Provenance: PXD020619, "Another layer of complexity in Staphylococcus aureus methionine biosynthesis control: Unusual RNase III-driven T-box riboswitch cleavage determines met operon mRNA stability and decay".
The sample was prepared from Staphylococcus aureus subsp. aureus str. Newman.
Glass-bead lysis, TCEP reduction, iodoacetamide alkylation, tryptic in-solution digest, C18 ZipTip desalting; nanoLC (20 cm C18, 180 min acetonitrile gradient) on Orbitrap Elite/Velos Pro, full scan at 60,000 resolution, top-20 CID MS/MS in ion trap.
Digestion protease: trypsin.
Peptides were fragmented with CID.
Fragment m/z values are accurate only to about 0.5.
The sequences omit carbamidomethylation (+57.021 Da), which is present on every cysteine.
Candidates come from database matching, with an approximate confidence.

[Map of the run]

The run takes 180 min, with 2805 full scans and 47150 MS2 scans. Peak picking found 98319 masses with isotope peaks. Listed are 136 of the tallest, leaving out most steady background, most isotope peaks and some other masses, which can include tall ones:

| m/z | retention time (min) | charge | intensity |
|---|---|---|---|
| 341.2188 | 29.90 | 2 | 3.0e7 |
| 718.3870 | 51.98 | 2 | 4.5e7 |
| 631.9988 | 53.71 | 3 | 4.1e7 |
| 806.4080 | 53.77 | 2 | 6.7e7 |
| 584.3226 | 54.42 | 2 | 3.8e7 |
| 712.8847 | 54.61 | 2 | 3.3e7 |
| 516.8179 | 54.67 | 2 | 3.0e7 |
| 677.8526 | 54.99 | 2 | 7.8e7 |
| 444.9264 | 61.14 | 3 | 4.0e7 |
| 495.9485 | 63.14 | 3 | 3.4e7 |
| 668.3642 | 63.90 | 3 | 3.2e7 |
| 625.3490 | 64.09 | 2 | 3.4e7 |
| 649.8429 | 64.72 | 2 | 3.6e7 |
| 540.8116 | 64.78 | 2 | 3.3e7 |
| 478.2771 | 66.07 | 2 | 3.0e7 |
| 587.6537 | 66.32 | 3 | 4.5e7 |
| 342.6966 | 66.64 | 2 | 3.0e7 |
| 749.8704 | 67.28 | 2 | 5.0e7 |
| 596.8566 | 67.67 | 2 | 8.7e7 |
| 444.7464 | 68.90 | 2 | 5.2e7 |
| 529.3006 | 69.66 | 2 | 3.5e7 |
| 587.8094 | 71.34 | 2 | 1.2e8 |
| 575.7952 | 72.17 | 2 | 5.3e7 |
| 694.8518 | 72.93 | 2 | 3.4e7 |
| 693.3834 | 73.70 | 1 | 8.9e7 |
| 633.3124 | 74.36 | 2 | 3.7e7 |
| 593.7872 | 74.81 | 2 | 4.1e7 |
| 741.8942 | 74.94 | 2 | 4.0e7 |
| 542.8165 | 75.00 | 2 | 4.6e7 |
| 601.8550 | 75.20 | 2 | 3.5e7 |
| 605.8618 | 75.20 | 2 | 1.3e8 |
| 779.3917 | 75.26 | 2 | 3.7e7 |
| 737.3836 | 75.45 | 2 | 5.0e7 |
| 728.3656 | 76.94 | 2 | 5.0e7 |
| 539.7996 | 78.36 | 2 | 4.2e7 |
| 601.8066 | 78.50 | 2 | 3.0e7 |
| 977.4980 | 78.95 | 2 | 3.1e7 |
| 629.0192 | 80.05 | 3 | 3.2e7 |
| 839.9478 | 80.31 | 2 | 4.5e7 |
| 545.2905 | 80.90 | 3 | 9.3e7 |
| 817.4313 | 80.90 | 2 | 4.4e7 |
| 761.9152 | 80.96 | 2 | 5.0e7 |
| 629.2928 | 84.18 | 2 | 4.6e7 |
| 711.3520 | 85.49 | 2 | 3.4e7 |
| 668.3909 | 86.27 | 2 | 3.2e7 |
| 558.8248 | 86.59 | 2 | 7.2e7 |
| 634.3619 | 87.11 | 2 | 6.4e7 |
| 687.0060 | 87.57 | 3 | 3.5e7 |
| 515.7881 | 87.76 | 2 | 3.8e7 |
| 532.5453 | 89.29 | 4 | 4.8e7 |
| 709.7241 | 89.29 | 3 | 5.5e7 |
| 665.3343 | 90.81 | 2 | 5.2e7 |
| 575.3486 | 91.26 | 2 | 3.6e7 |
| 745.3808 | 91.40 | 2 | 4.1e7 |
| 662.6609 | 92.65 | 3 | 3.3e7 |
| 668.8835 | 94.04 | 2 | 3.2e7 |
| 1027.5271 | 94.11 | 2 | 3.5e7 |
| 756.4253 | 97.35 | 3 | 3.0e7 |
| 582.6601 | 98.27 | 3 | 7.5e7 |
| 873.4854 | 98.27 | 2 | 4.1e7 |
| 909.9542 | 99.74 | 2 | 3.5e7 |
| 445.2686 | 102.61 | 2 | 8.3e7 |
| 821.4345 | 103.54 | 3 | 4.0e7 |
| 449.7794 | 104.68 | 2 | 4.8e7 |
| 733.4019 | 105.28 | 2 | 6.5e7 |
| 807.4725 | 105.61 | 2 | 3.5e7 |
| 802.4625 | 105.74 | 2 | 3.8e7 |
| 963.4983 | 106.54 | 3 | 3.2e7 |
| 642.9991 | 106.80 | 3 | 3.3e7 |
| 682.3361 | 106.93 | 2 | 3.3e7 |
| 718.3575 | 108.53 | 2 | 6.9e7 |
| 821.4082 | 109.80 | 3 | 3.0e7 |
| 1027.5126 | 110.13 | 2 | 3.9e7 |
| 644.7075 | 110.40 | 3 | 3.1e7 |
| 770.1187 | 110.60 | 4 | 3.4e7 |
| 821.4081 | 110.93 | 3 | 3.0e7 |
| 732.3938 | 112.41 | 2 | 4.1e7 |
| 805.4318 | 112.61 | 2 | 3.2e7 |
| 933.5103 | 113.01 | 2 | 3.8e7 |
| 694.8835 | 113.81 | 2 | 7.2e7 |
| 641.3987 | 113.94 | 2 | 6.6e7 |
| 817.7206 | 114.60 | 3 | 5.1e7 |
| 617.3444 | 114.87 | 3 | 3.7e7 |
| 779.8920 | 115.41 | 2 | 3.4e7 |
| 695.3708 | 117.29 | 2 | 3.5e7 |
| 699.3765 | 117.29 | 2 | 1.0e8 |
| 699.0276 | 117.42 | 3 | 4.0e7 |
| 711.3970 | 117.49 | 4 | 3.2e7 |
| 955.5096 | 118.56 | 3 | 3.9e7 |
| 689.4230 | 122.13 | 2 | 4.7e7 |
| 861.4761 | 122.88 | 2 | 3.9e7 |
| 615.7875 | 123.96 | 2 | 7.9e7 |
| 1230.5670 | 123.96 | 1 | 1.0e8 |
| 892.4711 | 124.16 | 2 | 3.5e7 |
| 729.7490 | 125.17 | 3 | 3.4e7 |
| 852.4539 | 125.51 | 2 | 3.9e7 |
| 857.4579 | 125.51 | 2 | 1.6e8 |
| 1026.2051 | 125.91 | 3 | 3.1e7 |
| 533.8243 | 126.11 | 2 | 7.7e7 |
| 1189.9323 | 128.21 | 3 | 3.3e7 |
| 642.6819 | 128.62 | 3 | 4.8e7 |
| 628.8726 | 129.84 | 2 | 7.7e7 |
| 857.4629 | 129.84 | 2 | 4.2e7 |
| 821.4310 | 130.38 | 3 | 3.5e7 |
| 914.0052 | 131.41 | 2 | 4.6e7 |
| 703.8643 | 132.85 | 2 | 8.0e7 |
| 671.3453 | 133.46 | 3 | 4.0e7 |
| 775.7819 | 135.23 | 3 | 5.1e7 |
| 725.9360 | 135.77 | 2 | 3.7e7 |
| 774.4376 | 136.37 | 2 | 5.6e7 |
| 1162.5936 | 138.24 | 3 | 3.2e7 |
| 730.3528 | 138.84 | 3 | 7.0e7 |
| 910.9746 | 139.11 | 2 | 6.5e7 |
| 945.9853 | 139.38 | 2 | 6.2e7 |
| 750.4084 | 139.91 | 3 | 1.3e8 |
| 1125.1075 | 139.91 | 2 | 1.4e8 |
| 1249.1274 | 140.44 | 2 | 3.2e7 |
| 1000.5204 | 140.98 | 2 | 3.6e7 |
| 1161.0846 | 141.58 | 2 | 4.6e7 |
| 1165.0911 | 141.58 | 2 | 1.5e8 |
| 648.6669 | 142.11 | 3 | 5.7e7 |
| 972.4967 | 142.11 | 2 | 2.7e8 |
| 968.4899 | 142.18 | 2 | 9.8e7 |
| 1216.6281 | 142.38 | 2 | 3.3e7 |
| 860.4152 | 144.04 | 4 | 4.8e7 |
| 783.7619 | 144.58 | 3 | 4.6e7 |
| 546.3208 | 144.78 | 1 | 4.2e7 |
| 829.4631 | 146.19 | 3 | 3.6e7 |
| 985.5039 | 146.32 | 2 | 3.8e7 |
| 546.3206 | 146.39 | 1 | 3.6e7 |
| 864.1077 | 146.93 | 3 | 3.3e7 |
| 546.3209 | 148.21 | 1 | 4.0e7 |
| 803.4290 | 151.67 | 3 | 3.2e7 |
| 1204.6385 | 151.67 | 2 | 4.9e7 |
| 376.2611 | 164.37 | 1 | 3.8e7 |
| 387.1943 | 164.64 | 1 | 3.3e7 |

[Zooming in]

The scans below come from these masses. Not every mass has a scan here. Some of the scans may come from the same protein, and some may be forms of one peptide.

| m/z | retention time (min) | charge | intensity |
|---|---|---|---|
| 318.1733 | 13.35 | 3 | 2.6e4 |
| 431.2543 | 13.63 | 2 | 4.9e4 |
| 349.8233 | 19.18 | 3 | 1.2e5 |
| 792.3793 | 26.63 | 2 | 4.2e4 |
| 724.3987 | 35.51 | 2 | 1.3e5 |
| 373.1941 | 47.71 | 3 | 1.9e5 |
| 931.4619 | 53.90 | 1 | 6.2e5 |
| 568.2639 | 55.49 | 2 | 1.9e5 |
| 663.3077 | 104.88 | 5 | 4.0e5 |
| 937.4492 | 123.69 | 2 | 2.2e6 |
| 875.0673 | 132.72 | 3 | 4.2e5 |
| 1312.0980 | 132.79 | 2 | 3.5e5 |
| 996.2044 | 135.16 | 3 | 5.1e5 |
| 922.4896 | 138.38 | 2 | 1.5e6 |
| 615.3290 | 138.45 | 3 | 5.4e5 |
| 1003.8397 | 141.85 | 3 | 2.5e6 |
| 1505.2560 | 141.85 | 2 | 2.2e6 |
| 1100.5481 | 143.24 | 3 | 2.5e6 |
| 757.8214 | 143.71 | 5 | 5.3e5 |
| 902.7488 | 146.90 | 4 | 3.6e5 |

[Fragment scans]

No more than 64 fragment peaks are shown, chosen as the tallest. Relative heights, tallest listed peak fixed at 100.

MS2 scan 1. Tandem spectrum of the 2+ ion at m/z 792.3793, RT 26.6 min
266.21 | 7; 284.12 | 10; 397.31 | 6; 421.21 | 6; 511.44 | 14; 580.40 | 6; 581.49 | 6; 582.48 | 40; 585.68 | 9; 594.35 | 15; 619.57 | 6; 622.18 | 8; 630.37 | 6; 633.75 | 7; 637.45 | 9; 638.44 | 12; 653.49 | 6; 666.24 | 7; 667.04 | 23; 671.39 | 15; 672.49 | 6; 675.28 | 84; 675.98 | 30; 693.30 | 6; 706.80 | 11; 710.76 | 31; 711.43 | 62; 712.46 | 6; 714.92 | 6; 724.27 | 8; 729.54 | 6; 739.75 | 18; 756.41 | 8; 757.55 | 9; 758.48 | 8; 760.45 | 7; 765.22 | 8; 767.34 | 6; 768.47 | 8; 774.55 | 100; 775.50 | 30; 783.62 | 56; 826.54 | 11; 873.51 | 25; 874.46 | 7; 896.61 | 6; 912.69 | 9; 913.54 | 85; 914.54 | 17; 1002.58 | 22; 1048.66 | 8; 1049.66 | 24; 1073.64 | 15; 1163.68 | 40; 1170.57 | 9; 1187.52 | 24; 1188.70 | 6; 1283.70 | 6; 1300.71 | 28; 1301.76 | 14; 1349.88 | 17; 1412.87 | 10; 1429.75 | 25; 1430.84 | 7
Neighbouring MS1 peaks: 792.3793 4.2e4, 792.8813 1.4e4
Ions assigned: 397.31 y3+, 511.44 y4+, 582.48 y5+, 711.43 y6+, 826.54 y7+, 913.54 y8+, 1049.66 y9+, 1163.68 y10+, 1349.88 y12+, 675.28 y12++, 710.76 y13++, 421.21 b4+, 671.39 b6+, 758.48 b7+, 873.51 b8+, 1002.58 b9+, 1073.64 b10+, 1187.52 b11+, 594.35 b11++, 1300.71 b12+, 1429.75 b13+, 266.21 y2-H2O+, 896.61 y8-NH3+, 653.49 b6-H2O+, 1170.57 b11-NH3+, 1283.70 b12-NH3+, 783.62 precursor-H2O++, 672.49 b6+ iso1, 712.46 y6+ iso1, 874.46 b8+ iso1, 914.54 y8+ iso1, 1188.70 b11+ iso1, 1301.76 b12+ iso1, 1430.84 b13+ iso1
Best candidate: YAGENK(+8.01)SDEANIEK(+8.01) [99%]
Source protein: dITP/XTP pyrophosphatase (SAV1152, P64309)

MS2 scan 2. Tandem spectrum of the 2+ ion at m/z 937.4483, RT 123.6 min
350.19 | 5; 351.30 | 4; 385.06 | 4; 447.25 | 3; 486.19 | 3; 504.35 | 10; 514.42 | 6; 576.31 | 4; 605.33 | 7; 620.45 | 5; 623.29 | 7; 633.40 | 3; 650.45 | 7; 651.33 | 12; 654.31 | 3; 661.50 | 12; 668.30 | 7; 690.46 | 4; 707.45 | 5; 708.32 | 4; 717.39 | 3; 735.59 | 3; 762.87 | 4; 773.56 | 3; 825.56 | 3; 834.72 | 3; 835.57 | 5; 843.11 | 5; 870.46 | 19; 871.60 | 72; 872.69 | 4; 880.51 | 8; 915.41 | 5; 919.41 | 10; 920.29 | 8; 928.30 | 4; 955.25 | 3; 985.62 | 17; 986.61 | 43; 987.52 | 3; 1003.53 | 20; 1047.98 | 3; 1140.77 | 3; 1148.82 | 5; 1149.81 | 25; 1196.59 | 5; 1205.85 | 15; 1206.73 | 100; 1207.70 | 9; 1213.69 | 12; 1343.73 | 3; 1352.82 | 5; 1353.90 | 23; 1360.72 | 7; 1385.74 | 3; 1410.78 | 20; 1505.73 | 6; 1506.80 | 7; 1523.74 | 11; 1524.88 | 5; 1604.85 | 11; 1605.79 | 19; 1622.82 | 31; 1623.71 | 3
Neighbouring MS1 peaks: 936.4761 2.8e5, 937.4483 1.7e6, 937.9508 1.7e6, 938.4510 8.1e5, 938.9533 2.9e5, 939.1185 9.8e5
Ions assigned: 351.30 y3+, 514.42 y4+, 661.50 y5+, 871.60 y7+, 986.61 y8+, 1149.81 y9+, 1206.73 y10+, 1353.90 y11+, 1410.78 y12+, 350.19 b3+, 668.30 b6+, 1003.53 b9+, 1213.69 b11+, 1360.72 b12+, 1523.74 b13+, 1622.82 b14+, 447.25 b4-NH3+, 504.35 b5-NH3+, 650.45 b6-H2O+, 651.33 b6-NH3+, 707.45 b7-H2O+, 870.46 b8-H2O+, 985.62 b9-H2O+, 1196.59 b11-NH3+, 1343.73 b12-NH3+, 1505.73 b13-H2O+, 1604.85 b14-H2O+, 1605.79 b14-NH3+, 872.69 y7+ iso1, 987.52 y8+ iso1, 1207.70 y10+ iso1, 1623.71 b14+ iso1
Best candidate: YGENGFGYDPIFYVPK(+8.01) [99%]
Source protein: dITP/XTP pyrophosphatase (SAV1152, P64309)

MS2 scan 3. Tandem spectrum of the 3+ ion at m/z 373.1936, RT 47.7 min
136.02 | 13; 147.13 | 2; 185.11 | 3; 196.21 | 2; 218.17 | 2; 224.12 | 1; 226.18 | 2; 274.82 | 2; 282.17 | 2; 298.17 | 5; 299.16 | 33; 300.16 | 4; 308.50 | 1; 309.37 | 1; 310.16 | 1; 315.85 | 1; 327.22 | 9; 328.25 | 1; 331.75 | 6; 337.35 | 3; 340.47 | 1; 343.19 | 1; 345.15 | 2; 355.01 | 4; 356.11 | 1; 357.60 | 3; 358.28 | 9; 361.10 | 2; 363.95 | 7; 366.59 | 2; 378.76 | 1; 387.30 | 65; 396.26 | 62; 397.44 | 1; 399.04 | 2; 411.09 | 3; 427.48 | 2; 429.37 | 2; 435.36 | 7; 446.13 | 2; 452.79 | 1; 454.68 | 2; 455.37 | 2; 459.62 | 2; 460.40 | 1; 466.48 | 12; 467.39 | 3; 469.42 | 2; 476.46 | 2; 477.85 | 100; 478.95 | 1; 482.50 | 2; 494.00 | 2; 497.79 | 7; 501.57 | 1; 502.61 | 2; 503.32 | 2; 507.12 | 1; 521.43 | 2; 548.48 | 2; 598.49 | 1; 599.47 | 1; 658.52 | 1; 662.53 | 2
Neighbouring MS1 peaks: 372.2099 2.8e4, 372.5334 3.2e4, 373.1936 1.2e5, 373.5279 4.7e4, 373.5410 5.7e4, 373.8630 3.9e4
Ions assigned: 185.11 y1+, 298.17 y2+, 435.36 y3+, 331.75 y5++, 396.26 y6++, 477.85 y7++, 327.22 b2+, 387.30 y6-H2O++, 299.16 a2+, 136.02 imm Y
Best candidate: YYENIHIR(+10.01) [99%]
Source protein: Rhamnogalacturonase A/B/Epimerase-like pectate lyase domain-containing protein (NWMN_1855, A0A0H3KHK9)

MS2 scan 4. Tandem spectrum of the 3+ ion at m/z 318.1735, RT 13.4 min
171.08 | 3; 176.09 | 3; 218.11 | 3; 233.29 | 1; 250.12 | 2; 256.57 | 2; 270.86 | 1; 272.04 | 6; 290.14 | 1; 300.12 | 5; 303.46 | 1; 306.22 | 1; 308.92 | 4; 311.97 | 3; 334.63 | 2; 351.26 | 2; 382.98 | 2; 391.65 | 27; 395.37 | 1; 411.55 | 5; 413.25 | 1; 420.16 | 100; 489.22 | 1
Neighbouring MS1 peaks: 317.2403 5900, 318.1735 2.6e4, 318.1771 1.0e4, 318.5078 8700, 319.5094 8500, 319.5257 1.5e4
Ions assigned: 351.26 y2+, 176.09 y2++, 334.63 y5++, 391.65 y6++, 420.16 y7++, 171.08 b2+
Best candidate: LGNTTDR(+10.01)R(+10.01) [98%]
Source protein: dITP/XTP pyrophosphatase (SAV1152, P64309)

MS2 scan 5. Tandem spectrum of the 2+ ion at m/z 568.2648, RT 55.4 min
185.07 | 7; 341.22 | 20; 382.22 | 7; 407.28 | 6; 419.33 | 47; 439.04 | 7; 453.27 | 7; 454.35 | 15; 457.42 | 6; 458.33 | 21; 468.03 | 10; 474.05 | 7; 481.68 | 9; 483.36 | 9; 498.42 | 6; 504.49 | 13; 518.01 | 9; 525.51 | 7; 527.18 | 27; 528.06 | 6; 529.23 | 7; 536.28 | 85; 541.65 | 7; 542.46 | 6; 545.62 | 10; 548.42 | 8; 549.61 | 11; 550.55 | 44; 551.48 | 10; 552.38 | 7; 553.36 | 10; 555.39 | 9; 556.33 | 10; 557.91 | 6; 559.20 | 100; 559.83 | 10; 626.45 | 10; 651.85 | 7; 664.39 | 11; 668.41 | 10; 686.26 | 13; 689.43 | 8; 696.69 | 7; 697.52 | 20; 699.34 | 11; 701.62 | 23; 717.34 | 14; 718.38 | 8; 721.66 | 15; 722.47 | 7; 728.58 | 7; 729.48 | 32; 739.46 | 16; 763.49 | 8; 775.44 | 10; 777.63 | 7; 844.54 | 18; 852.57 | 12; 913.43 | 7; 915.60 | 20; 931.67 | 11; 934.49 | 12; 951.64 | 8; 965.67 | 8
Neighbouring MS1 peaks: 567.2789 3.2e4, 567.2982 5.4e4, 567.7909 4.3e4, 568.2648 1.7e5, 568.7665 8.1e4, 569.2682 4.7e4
Ions assigned: 185.07 y1+, 419.33 y3+, 729.48 y5+, 915.60 y7+, 458.33 y7++, 407.28 b4+, 717.34 b6+, 951.64 b8+, 699.34 b6-H2O+, 689.43 a6+, 559.20 precursor-H2O++, 718.38 b6+ iso1
Best candidate: GYGEYFPHR(+10.01) [90%]
Source protein: Uncharacterized peptidase SAV1708 (SAV1708, Q99TF5)

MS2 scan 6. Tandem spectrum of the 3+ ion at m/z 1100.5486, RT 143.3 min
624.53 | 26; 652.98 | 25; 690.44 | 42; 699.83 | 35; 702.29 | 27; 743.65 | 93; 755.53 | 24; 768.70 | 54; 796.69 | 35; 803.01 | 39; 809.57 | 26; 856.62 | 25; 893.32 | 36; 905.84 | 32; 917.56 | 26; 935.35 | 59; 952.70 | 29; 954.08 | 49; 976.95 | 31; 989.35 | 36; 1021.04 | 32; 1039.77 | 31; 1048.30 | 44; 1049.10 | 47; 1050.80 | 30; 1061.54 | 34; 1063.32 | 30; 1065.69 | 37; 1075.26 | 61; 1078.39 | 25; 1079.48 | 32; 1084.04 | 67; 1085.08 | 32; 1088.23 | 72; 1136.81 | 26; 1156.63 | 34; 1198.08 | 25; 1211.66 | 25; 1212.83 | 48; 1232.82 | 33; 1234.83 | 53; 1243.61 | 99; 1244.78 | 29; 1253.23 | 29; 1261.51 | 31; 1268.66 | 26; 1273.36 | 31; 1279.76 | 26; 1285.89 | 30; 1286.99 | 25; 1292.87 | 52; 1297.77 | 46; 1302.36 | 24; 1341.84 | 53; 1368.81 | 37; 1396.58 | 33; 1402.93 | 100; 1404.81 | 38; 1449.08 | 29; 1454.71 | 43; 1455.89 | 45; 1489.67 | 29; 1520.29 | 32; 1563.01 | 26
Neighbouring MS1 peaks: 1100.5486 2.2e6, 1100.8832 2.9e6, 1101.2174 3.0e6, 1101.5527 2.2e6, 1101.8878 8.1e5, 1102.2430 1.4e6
Ions assigned: none
Best candidate: unknown

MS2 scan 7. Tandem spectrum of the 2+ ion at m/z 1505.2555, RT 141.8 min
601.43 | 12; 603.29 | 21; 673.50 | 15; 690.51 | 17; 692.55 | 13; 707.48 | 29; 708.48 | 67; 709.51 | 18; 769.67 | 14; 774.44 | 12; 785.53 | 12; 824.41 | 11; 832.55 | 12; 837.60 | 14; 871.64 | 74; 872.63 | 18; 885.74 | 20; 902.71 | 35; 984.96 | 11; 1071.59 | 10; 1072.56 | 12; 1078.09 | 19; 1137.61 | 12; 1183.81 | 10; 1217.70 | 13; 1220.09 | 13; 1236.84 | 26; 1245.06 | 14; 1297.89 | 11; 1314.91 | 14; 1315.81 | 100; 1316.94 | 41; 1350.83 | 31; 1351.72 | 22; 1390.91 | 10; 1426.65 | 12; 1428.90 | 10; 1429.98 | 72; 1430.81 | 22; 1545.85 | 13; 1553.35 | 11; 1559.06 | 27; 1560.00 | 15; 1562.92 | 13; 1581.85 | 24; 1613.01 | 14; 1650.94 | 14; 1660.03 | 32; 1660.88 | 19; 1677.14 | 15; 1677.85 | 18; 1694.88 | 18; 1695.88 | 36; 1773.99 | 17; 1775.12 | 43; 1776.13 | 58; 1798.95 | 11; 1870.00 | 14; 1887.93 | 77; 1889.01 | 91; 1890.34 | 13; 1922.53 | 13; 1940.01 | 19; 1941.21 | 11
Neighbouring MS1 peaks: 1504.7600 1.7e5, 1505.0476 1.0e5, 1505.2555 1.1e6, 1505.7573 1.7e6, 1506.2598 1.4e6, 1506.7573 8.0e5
Ions assigned: 708.48 y6+, 871.64 y7+, 984.96 y8+, 1071.59 y9+, 1315.81 y11+, 1429.98 y12+, 1559.06 y13+, 1660.03 y14+, 1775.12 y15+, 1887.93 y16+, 1426.65 y25++, 690.51 b7+, 902.71 b9+, 1350.83 b13+, 1694.88 b16+, 1297.89 y11-H2O+, 785.53 b8-H2O+, 1217.70 b12-H2O+, 1562.92 b15-H2O+, 1677.85 b16-NH3+, 1773.99 b17-H2O+, 709.51 y6+ iso1, 872.63 y7+ iso1, 1316.94 y11+ iso1, 1351.72 b13+ iso1, 1430.81 y12+ iso1, 1560.00 y13+ iso1, 1660.88 y14+ iso1, 1776.13 y15+ iso1, 1889.01 y16+ iso1
Best candidate: ASPFTGEIVGYLDTENPFSLYPQTINK(+8.01) [99%]
Source protein: Uncharacterized peptidase SAV1708 (SAV1708, Q99TF5)

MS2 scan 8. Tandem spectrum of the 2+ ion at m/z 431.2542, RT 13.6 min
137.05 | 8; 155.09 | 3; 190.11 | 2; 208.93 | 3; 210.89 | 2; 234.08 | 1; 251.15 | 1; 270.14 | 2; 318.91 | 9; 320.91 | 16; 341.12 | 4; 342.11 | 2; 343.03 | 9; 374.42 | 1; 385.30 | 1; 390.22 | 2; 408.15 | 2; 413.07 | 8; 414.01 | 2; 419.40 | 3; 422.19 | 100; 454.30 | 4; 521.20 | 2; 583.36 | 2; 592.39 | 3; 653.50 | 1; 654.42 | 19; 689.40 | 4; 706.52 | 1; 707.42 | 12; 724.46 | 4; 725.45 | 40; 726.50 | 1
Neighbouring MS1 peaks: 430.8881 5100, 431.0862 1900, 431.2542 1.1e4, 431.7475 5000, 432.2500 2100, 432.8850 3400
Ions assigned: 155.09 y1+, 270.14 y2+, 341.12 y3+, 454.30 y4+, 654.42 y6+, 725.45 y7+, 592.39 b6+, 707.42 b7+, 137.05 y1-H2O+, 318.91 y6-H2O++, 390.22 b4-H2O+, 689.40 b7-H2O+, 422.19 precursor-H2O++, 726.50 y7+ iso1
Best candidate: K(+8.01)AAELADK(+8.01) [99%]
Source protein: Uncharacterized peptidase SAV1708 (SAV1708, Q99TF5)

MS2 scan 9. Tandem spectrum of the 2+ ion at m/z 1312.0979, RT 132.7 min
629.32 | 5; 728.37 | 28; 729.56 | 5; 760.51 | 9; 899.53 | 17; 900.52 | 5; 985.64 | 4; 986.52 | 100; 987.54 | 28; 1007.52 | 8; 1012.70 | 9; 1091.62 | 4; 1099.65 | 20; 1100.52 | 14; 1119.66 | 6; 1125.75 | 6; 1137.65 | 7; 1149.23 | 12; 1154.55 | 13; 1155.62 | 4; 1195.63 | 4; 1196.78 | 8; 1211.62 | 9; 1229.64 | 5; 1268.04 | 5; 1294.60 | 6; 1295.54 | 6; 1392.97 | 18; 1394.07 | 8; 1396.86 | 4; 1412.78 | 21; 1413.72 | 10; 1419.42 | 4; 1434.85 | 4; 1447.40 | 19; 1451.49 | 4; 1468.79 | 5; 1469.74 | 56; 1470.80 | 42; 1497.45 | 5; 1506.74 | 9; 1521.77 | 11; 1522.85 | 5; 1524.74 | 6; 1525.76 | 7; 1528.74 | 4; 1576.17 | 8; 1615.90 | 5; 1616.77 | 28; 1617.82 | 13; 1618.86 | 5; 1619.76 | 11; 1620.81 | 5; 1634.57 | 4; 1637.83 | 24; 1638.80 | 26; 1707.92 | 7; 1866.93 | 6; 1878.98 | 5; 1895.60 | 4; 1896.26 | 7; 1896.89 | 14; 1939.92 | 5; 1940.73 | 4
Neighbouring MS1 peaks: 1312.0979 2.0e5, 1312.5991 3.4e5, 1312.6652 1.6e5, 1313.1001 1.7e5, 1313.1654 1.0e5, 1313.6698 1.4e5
Ions assigned: 629.32 y5+, 760.51 y6+, 986.52 y8+, 1099.65 y9+, 1412.78 y12+, 1469.74 y13+, 1616.77 y14+, 1939.92 y16+, 1149.23 y19++, 1007.52 b8+, 1154.55 b9+, 1211.62 b10+, 1524.74 b13+, 1637.83 b14+, 1137.65 b9-NH3+, 1506.74 b13-H2O+, 1619.76 b14-H2O+, 987.54 y8+ iso1, 1100.52 y9+ iso1, 1155.62 b9+ iso1, 1413.72 y12+ iso1, 1470.80 y13+ iso1, 1525.76 b13+ iso1, 1617.82 y14+ iso1, 1638.80 b14+ iso1, 1940.73 y16+ iso1
Best candidate: NVIIEDCYFGPSELPEMGSWNR(+10.01) [90%]
Source protein: Rhamnogalacturonase A/B/Epimerase-like pectate lyase domain-containing protein (NWMN_1855, A0A0H3KHK9)

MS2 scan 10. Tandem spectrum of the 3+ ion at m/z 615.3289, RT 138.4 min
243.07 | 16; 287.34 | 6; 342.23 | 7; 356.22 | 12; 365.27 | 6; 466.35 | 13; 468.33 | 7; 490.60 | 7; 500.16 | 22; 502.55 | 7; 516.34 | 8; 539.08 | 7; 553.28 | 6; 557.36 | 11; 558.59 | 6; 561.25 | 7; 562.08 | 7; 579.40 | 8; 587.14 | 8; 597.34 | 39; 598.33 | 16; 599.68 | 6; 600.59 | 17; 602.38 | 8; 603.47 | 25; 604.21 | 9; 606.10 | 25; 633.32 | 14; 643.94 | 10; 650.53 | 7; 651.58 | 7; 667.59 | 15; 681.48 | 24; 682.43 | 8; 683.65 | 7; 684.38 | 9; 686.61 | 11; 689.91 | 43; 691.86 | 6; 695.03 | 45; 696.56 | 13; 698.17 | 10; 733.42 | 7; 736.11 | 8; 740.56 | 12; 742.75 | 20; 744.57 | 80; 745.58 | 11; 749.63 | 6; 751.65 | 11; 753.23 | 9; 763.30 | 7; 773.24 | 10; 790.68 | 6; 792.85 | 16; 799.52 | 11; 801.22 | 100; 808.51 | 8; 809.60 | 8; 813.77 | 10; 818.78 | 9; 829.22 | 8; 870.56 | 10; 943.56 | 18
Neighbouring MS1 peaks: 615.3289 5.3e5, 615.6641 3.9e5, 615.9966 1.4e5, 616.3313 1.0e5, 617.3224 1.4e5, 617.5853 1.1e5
Ions assigned: 365.27 y3+, 466.35 y4+, 579.40 y5+, 650.53 y6+, 870.56 y8+, 500.16 y9++, 808.51 y14++, 342.23 b3+, 733.42 b6+, 516.34 b9++, 689.91 b12++, 740.56 b13++, 633.32 b11++ or y6-NH3+
Best candidate: NNIFEDIQGYALTPLK(+8.01) [99%]
Source protein: Rhamnogalacturonase A/B/Epimerase-like pectate lyase domain-containing protein (NWMN_1855, A0A0H3KHK9)

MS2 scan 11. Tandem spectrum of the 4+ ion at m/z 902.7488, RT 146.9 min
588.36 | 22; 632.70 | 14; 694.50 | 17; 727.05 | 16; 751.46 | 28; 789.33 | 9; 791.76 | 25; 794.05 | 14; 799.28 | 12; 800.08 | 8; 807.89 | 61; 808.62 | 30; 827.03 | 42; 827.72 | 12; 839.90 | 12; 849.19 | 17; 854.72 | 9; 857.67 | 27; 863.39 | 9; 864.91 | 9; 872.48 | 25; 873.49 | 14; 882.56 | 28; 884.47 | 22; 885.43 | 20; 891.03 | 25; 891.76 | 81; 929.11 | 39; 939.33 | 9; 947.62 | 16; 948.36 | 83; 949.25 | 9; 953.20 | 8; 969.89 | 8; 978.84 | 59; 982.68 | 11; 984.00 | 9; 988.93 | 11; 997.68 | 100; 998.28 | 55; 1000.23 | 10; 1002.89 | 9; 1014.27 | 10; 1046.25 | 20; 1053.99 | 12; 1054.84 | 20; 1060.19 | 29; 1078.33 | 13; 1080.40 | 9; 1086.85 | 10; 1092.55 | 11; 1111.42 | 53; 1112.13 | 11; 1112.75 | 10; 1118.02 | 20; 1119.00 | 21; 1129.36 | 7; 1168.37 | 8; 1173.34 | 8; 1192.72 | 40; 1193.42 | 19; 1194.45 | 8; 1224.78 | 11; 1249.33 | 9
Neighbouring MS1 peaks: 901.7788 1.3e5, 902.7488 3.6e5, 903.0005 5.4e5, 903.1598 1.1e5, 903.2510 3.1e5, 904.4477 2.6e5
Ions assigned: 827.03 y16++, 891.76 y17++, 948.36 y18++, 997.68 y19++, 1192.72 y22++, 1249.33 y23++, 694.50 b12++, 807.89 b14++, 857.67 b15++, 978.84 b17++, 1014.27 b18++, 751.46 b13++ or y7-NH3+, 1111.42 b10+ or y21++
Best candidate: FGEPSK(+8.01)EAQEIYNIVLEAETSAIQAIK(+8.01)PGIPLK(+8.01) [99%]
Source protein: Uncharacterized peptidase SAV1708 (SAV1708, Q99TF5)

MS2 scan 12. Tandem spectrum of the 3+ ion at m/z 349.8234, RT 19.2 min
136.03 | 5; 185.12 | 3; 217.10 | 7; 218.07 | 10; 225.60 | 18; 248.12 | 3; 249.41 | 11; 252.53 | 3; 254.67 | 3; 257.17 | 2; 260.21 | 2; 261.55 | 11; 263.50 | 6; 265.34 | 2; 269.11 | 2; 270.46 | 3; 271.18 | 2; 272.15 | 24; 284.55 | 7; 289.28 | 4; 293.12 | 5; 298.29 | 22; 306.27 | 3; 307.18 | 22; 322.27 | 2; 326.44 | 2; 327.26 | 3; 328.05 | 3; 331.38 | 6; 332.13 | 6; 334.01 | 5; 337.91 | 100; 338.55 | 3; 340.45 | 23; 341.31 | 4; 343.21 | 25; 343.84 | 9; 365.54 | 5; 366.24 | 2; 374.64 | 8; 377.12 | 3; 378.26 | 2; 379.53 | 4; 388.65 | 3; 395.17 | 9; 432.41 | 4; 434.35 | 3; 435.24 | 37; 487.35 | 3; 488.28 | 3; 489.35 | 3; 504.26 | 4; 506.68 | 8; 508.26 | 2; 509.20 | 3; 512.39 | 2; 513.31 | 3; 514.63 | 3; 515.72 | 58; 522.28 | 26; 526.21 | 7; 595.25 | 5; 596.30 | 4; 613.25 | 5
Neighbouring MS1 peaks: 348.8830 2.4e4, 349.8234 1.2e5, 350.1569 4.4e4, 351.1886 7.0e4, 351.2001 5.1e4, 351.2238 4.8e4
Ions assigned: 185.12 y1+, 272.15 y2+, 435.24 y3+, 218.07 y3++, 522.28 y4+, 261.55 y4++, 395.17 b3+, 526.21 b4+, 613.25 b5+, 298.29 b5-H2O++, 307.18 b5++ or y7+++, 343.84 precursor-H2O+++, 136.03 imm Y
Best candidate: QHEMSYSR(+10.01) [99%]
Source protein: Large ribosomal subunit protein bL20 (rplT, A6QHL2)

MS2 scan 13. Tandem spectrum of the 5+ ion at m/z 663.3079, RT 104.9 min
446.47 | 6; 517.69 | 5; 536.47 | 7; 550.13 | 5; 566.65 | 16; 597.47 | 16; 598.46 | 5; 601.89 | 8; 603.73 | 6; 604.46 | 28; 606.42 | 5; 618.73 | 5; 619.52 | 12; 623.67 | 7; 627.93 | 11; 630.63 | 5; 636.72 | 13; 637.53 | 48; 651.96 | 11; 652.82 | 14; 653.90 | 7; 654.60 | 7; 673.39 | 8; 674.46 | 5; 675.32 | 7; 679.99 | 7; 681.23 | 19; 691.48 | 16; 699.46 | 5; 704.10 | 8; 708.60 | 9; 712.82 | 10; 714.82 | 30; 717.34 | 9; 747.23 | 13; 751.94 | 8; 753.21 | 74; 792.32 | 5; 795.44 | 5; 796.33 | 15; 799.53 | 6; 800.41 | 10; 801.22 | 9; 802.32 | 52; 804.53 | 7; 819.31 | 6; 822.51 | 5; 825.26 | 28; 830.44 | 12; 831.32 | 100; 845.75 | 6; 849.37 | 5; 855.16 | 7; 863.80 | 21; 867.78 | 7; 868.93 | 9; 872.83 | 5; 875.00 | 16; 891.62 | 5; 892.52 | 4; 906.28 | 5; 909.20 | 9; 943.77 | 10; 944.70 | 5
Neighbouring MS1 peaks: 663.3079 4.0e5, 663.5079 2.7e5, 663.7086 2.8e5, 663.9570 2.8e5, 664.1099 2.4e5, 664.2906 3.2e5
Ions assigned: 849.37 y16++, 604.46 y17+++, 637.53 y18+++, 753.21 y21+++, 802.32 y22+++, 831.32 y23+++, 875.00 y24+++, 691.48 b6+, 909.20 b8+
Best candidate: QYGVNEMSFDTMVLFGDHAASPHGTPGDR(+10.01)R(+10.01) [85%]; something else [15%]
Source protein: Uncharacterized peptidase SAV1708 (SAV1708, Q99TF5)

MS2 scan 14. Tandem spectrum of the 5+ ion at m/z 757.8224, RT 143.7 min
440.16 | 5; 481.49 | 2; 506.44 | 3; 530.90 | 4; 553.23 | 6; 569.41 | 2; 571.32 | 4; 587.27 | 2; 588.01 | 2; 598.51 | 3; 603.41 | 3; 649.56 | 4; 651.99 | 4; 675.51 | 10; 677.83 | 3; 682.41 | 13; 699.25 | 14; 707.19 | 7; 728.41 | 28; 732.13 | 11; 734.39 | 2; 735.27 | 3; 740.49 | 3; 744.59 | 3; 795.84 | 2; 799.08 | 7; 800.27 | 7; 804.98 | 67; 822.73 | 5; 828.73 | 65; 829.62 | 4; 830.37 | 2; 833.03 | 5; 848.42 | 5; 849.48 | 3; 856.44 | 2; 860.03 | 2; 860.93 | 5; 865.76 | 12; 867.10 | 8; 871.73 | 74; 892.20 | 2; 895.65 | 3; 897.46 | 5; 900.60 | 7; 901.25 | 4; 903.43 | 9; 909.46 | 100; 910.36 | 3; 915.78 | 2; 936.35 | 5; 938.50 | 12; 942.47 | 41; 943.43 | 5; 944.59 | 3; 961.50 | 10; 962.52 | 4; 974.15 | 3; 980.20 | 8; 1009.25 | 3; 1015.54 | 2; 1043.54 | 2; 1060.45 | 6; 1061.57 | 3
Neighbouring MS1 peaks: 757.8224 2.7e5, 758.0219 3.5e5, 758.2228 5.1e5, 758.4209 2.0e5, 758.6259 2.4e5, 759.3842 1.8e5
Ions assigned: 506.44 y4+, 732.13 y13++, 675.51 y18+++, 699.25 y19+++, 728.41 y20+++, 804.98 y22+++, 828.73 y23+++, 871.73 y24+++, 909.46 y25+++, 942.47 y26+++, 571.32 b5+, 848.42 b7+, 961.50 b8+, 1060.45 b9+, 865.76 y24-H2O+++, 903.43 y25-H2O+++, 830.37 b7-H2O+, 962.52 b8+ iso1, 1061.57 b9+ iso1
Best candidate: EAQEIYNIVLEAETSAIQAIK(+8.01)PGIPLK(+8.01)DIDHIAR(+10.01) [99%]
Source protein: Uncharacterized peptidase SAV1708 (SAV1708, Q99TF5)

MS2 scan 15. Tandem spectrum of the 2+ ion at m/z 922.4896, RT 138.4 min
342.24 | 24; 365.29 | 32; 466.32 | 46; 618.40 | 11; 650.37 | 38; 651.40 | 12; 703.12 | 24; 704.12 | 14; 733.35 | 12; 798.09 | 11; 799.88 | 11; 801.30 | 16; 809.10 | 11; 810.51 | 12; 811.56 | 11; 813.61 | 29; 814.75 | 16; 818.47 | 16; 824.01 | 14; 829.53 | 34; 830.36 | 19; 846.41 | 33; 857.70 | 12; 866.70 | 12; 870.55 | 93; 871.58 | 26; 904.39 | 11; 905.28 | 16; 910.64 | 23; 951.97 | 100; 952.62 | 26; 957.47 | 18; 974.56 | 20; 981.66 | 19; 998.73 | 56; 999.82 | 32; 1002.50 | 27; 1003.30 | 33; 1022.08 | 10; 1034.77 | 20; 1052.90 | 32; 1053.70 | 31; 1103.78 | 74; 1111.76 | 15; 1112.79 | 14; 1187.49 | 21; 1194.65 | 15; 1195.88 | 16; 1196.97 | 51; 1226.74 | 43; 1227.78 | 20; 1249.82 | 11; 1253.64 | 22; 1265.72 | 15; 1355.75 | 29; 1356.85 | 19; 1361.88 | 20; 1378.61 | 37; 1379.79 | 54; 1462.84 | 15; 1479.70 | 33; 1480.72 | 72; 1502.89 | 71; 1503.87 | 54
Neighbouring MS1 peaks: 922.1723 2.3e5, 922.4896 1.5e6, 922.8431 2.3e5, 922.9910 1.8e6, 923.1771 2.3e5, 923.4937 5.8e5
Same neutral mass as scan 10, in a different charge state and at about the same time. Recurring here: that scan's b3+, b6+, y3+, y4+, y6+ and y8+.
Ions assigned: 365.29 y3+, 466.32 y4+, 650.37 y6+, 813.61 y7+, 870.55 y8+, 998.73 y9+, 1111.76 y10+, 1226.74 y11+, 1355.75 y12+, 1502.89 y13+, 342.24 b3+, 618.40 b5+, 733.35 b6+, 846.41 b7+, 974.56 b8+, 1194.65 b10+, 1265.72 b11+, 1378.61 b12+, 1479.70 b13+, 957.47 b8-NH3+, 818.47 a7+, 651.40 y6+ iso1, 814.75 y7+ iso1, 871.58 y8+ iso1, 999.82 y9+ iso1, 1227.78 y11+ iso1, 1356.85 y12+ iso1, 1503.87 y13+ iso1
Best candidate: NNIFEDIQGYALTPLK(+8.01) [99%]
Source protein: Rhamnogalacturonase A/B/Epimerase-like pectate lyase domain-containing protein (NWMN_1855, A0A0H3KHK9)

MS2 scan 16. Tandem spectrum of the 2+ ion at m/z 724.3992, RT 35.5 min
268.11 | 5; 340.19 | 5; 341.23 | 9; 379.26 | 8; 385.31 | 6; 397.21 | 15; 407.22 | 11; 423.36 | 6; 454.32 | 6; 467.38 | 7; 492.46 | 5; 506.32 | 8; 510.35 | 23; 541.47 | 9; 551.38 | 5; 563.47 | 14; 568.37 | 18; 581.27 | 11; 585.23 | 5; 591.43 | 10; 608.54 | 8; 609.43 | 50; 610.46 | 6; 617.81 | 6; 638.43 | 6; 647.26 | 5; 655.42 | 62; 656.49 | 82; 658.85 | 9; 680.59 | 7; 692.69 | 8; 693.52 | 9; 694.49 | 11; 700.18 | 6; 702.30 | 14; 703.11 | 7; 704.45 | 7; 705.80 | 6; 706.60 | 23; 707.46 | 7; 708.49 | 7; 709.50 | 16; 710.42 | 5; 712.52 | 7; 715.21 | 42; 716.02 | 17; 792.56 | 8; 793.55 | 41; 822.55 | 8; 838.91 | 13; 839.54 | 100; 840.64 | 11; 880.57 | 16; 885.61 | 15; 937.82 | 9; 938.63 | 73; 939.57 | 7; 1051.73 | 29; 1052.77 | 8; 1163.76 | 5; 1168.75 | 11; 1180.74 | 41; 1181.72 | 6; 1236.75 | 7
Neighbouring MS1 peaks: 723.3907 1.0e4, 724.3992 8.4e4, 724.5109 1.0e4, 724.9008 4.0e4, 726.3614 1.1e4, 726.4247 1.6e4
Ions assigned: 340.19 y3+, 454.32 y4+, 568.37 y5+, 655.42 y6+, 839.54 y8+, 938.63 y9+, 1051.73 y10+, 1180.74 y11+, 658.85 y12++, 268.11 b2+, 397.21 b3+, 510.35 b4+, 609.43 b5+, 793.55 b7+, 880.57 b8+, 1236.75 b11+, 551.38 y5-NH3+, 708.49 y7-H2O+, 709.50 y7-NH3+, 822.55 y8-NH3+, 1163.76 y11-NH3+, 379.26 b3-H2O+, 492.46 b4-H2O+, 591.43 b5-H2O+, 704.45 b6-H2O+, 694.49 a6+, 715.21 precursor-H2O++, 610.46 b5+ iso1, 710.42 y7-NH3+ iso1, 840.64 y8+ iso1, 939.57 y9+ iso1, 1052.77 y10+ iso1, 1181.72 y11+ iso1
Best candidate: MK(+8.01)EIVIASNNQGK(+8.01) [99%]
Source protein: dITP/XTP pyrophosphatase (SAV1152, P64309)

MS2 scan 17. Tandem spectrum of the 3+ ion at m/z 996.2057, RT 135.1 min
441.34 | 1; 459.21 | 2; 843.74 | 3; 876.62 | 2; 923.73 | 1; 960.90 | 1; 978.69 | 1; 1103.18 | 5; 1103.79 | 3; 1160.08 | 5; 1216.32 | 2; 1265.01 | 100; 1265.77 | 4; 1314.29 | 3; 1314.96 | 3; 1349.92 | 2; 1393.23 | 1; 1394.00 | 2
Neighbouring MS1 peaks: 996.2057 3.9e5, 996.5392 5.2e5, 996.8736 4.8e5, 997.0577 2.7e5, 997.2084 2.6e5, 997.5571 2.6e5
Ions assigned: 1103.18 y19++, 1160.08 y20++, 1265.01 y22++, 843.74 y22+++, 1314.29 y23++, 876.62 y23+++, 1349.92 y24++, 459.21 b5+
Best candidate: SNSAVPIISESELQTITAEPWLEISK(+8.01)K(+8.01) [90%]
Source protein: Lactonase drp35 (drp35, Q9S0S3)

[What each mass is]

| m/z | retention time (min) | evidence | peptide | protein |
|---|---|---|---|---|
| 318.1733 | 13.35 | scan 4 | LGNTTDR(+10.01)R(+10.01) | SAV1152 |
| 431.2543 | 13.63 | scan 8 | K(+8.01)AAELADK(+8.01) | SAV1708 |
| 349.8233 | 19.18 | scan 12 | QHEMSYSR(+10.01) | rplT |
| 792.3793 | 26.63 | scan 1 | YAGENK(+8.01)SDEANIEK(+8.01) | SAV1152 |
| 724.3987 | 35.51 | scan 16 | MK(+8.01)EIVIASNNQGK(+8.01) | SAV1152 |
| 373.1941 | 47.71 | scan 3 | YYENIHIR(+10.01) | Rhamnogalacturonase A/B/Epimerase-like pectate lyase domain-containing protein (A0A0H3KHK9) |
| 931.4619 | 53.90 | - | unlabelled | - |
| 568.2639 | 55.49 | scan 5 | GYGEYFPHR(+10.01) | SAV1708 |
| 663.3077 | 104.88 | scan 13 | QYGVNEMSFDTMVLFGDHAASPHGTPGDR(+10.01)R(+10.01) | SAV1708 |
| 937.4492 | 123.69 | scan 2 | YGENGFGYDPIFYVPK(+8.01) | SAV1152 |
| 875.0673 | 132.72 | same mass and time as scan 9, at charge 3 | NVIIEDCYFGPSELPEMGSWNR(+10.01) | Rhamnogalacturonase A/B/Epimerase-like pectate lyase domain-containing protein (A0A0H3KHK9) |
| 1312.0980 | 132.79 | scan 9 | NVIIEDCYFGPSELPEMGSWNR(+10.01) | Rhamnogalacturonase A/B/Epimerase-like pectate lyase domain-containing protein (A0A0H3KHK9) |
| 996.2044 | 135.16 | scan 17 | SNSAVPIISESELQTITAEPWLEISK(+8.01)K(+8.01) | drp35 |
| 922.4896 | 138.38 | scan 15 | NNIFEDIQGYALTPLK(+8.01) | Rhamnogalacturonase A/B/Epimerase-like pectate lyase domain-containing protein (A0A0H3KHK9) |
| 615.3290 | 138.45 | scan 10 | NNIFEDIQGYALTPLK(+8.01) | Rhamnogalacturonase A/B/Epimerase-like pectate lyase domain-containing protein (A0A0H3KHK9) |
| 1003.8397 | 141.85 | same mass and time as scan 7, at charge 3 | ASPFTGEIVGYLDTENPFSLYPQTINK(+8.01) | SAV1708 |
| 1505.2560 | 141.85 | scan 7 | ASPFTGEIVGYLDTENPFSLYPQTINK(+8.01) | SAV1708 |
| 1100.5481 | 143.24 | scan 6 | unlabelled | - |
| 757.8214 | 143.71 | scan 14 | EAQEIYNIVLEAETSAIQAIK(+8.01)PGIPLK(+8.01)DIDHIAR(+10.01) | SAV1708 |
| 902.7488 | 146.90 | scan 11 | FGEPSK(+8.01)EAQEIYNIVLEAETSAIQAIK(+8.01)PGIPLK(+8.01) | SAV1708 |

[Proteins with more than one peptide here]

- Scans 1, 2, 4 and 16: 4 peptides of dITP/XTP pyrophosphatase (SAV1152, P64309). These scans cover residues 1-13, 87-100, 105-112 and 144-159 of its 195 residues.
- Scans 3, 9, 10 and 15: 3 peptides of Rhamnogalacturonase A/B/Epimerase-like pectate lyase domain-containing protein (NWMN_1855, A0A0H3KHK9). These scans cover residues 191-212 and 224-247 of its 365 residues.
- Scans 5, 7, 8, 11, 13 and 14: 6 peptides of Uncharacterized peptidase SAV1708 (SAV1708, Q99TF5). These scans cover residues 66-92, 141-148, 176-205, 233-272 and 279-287 of its 351 residues.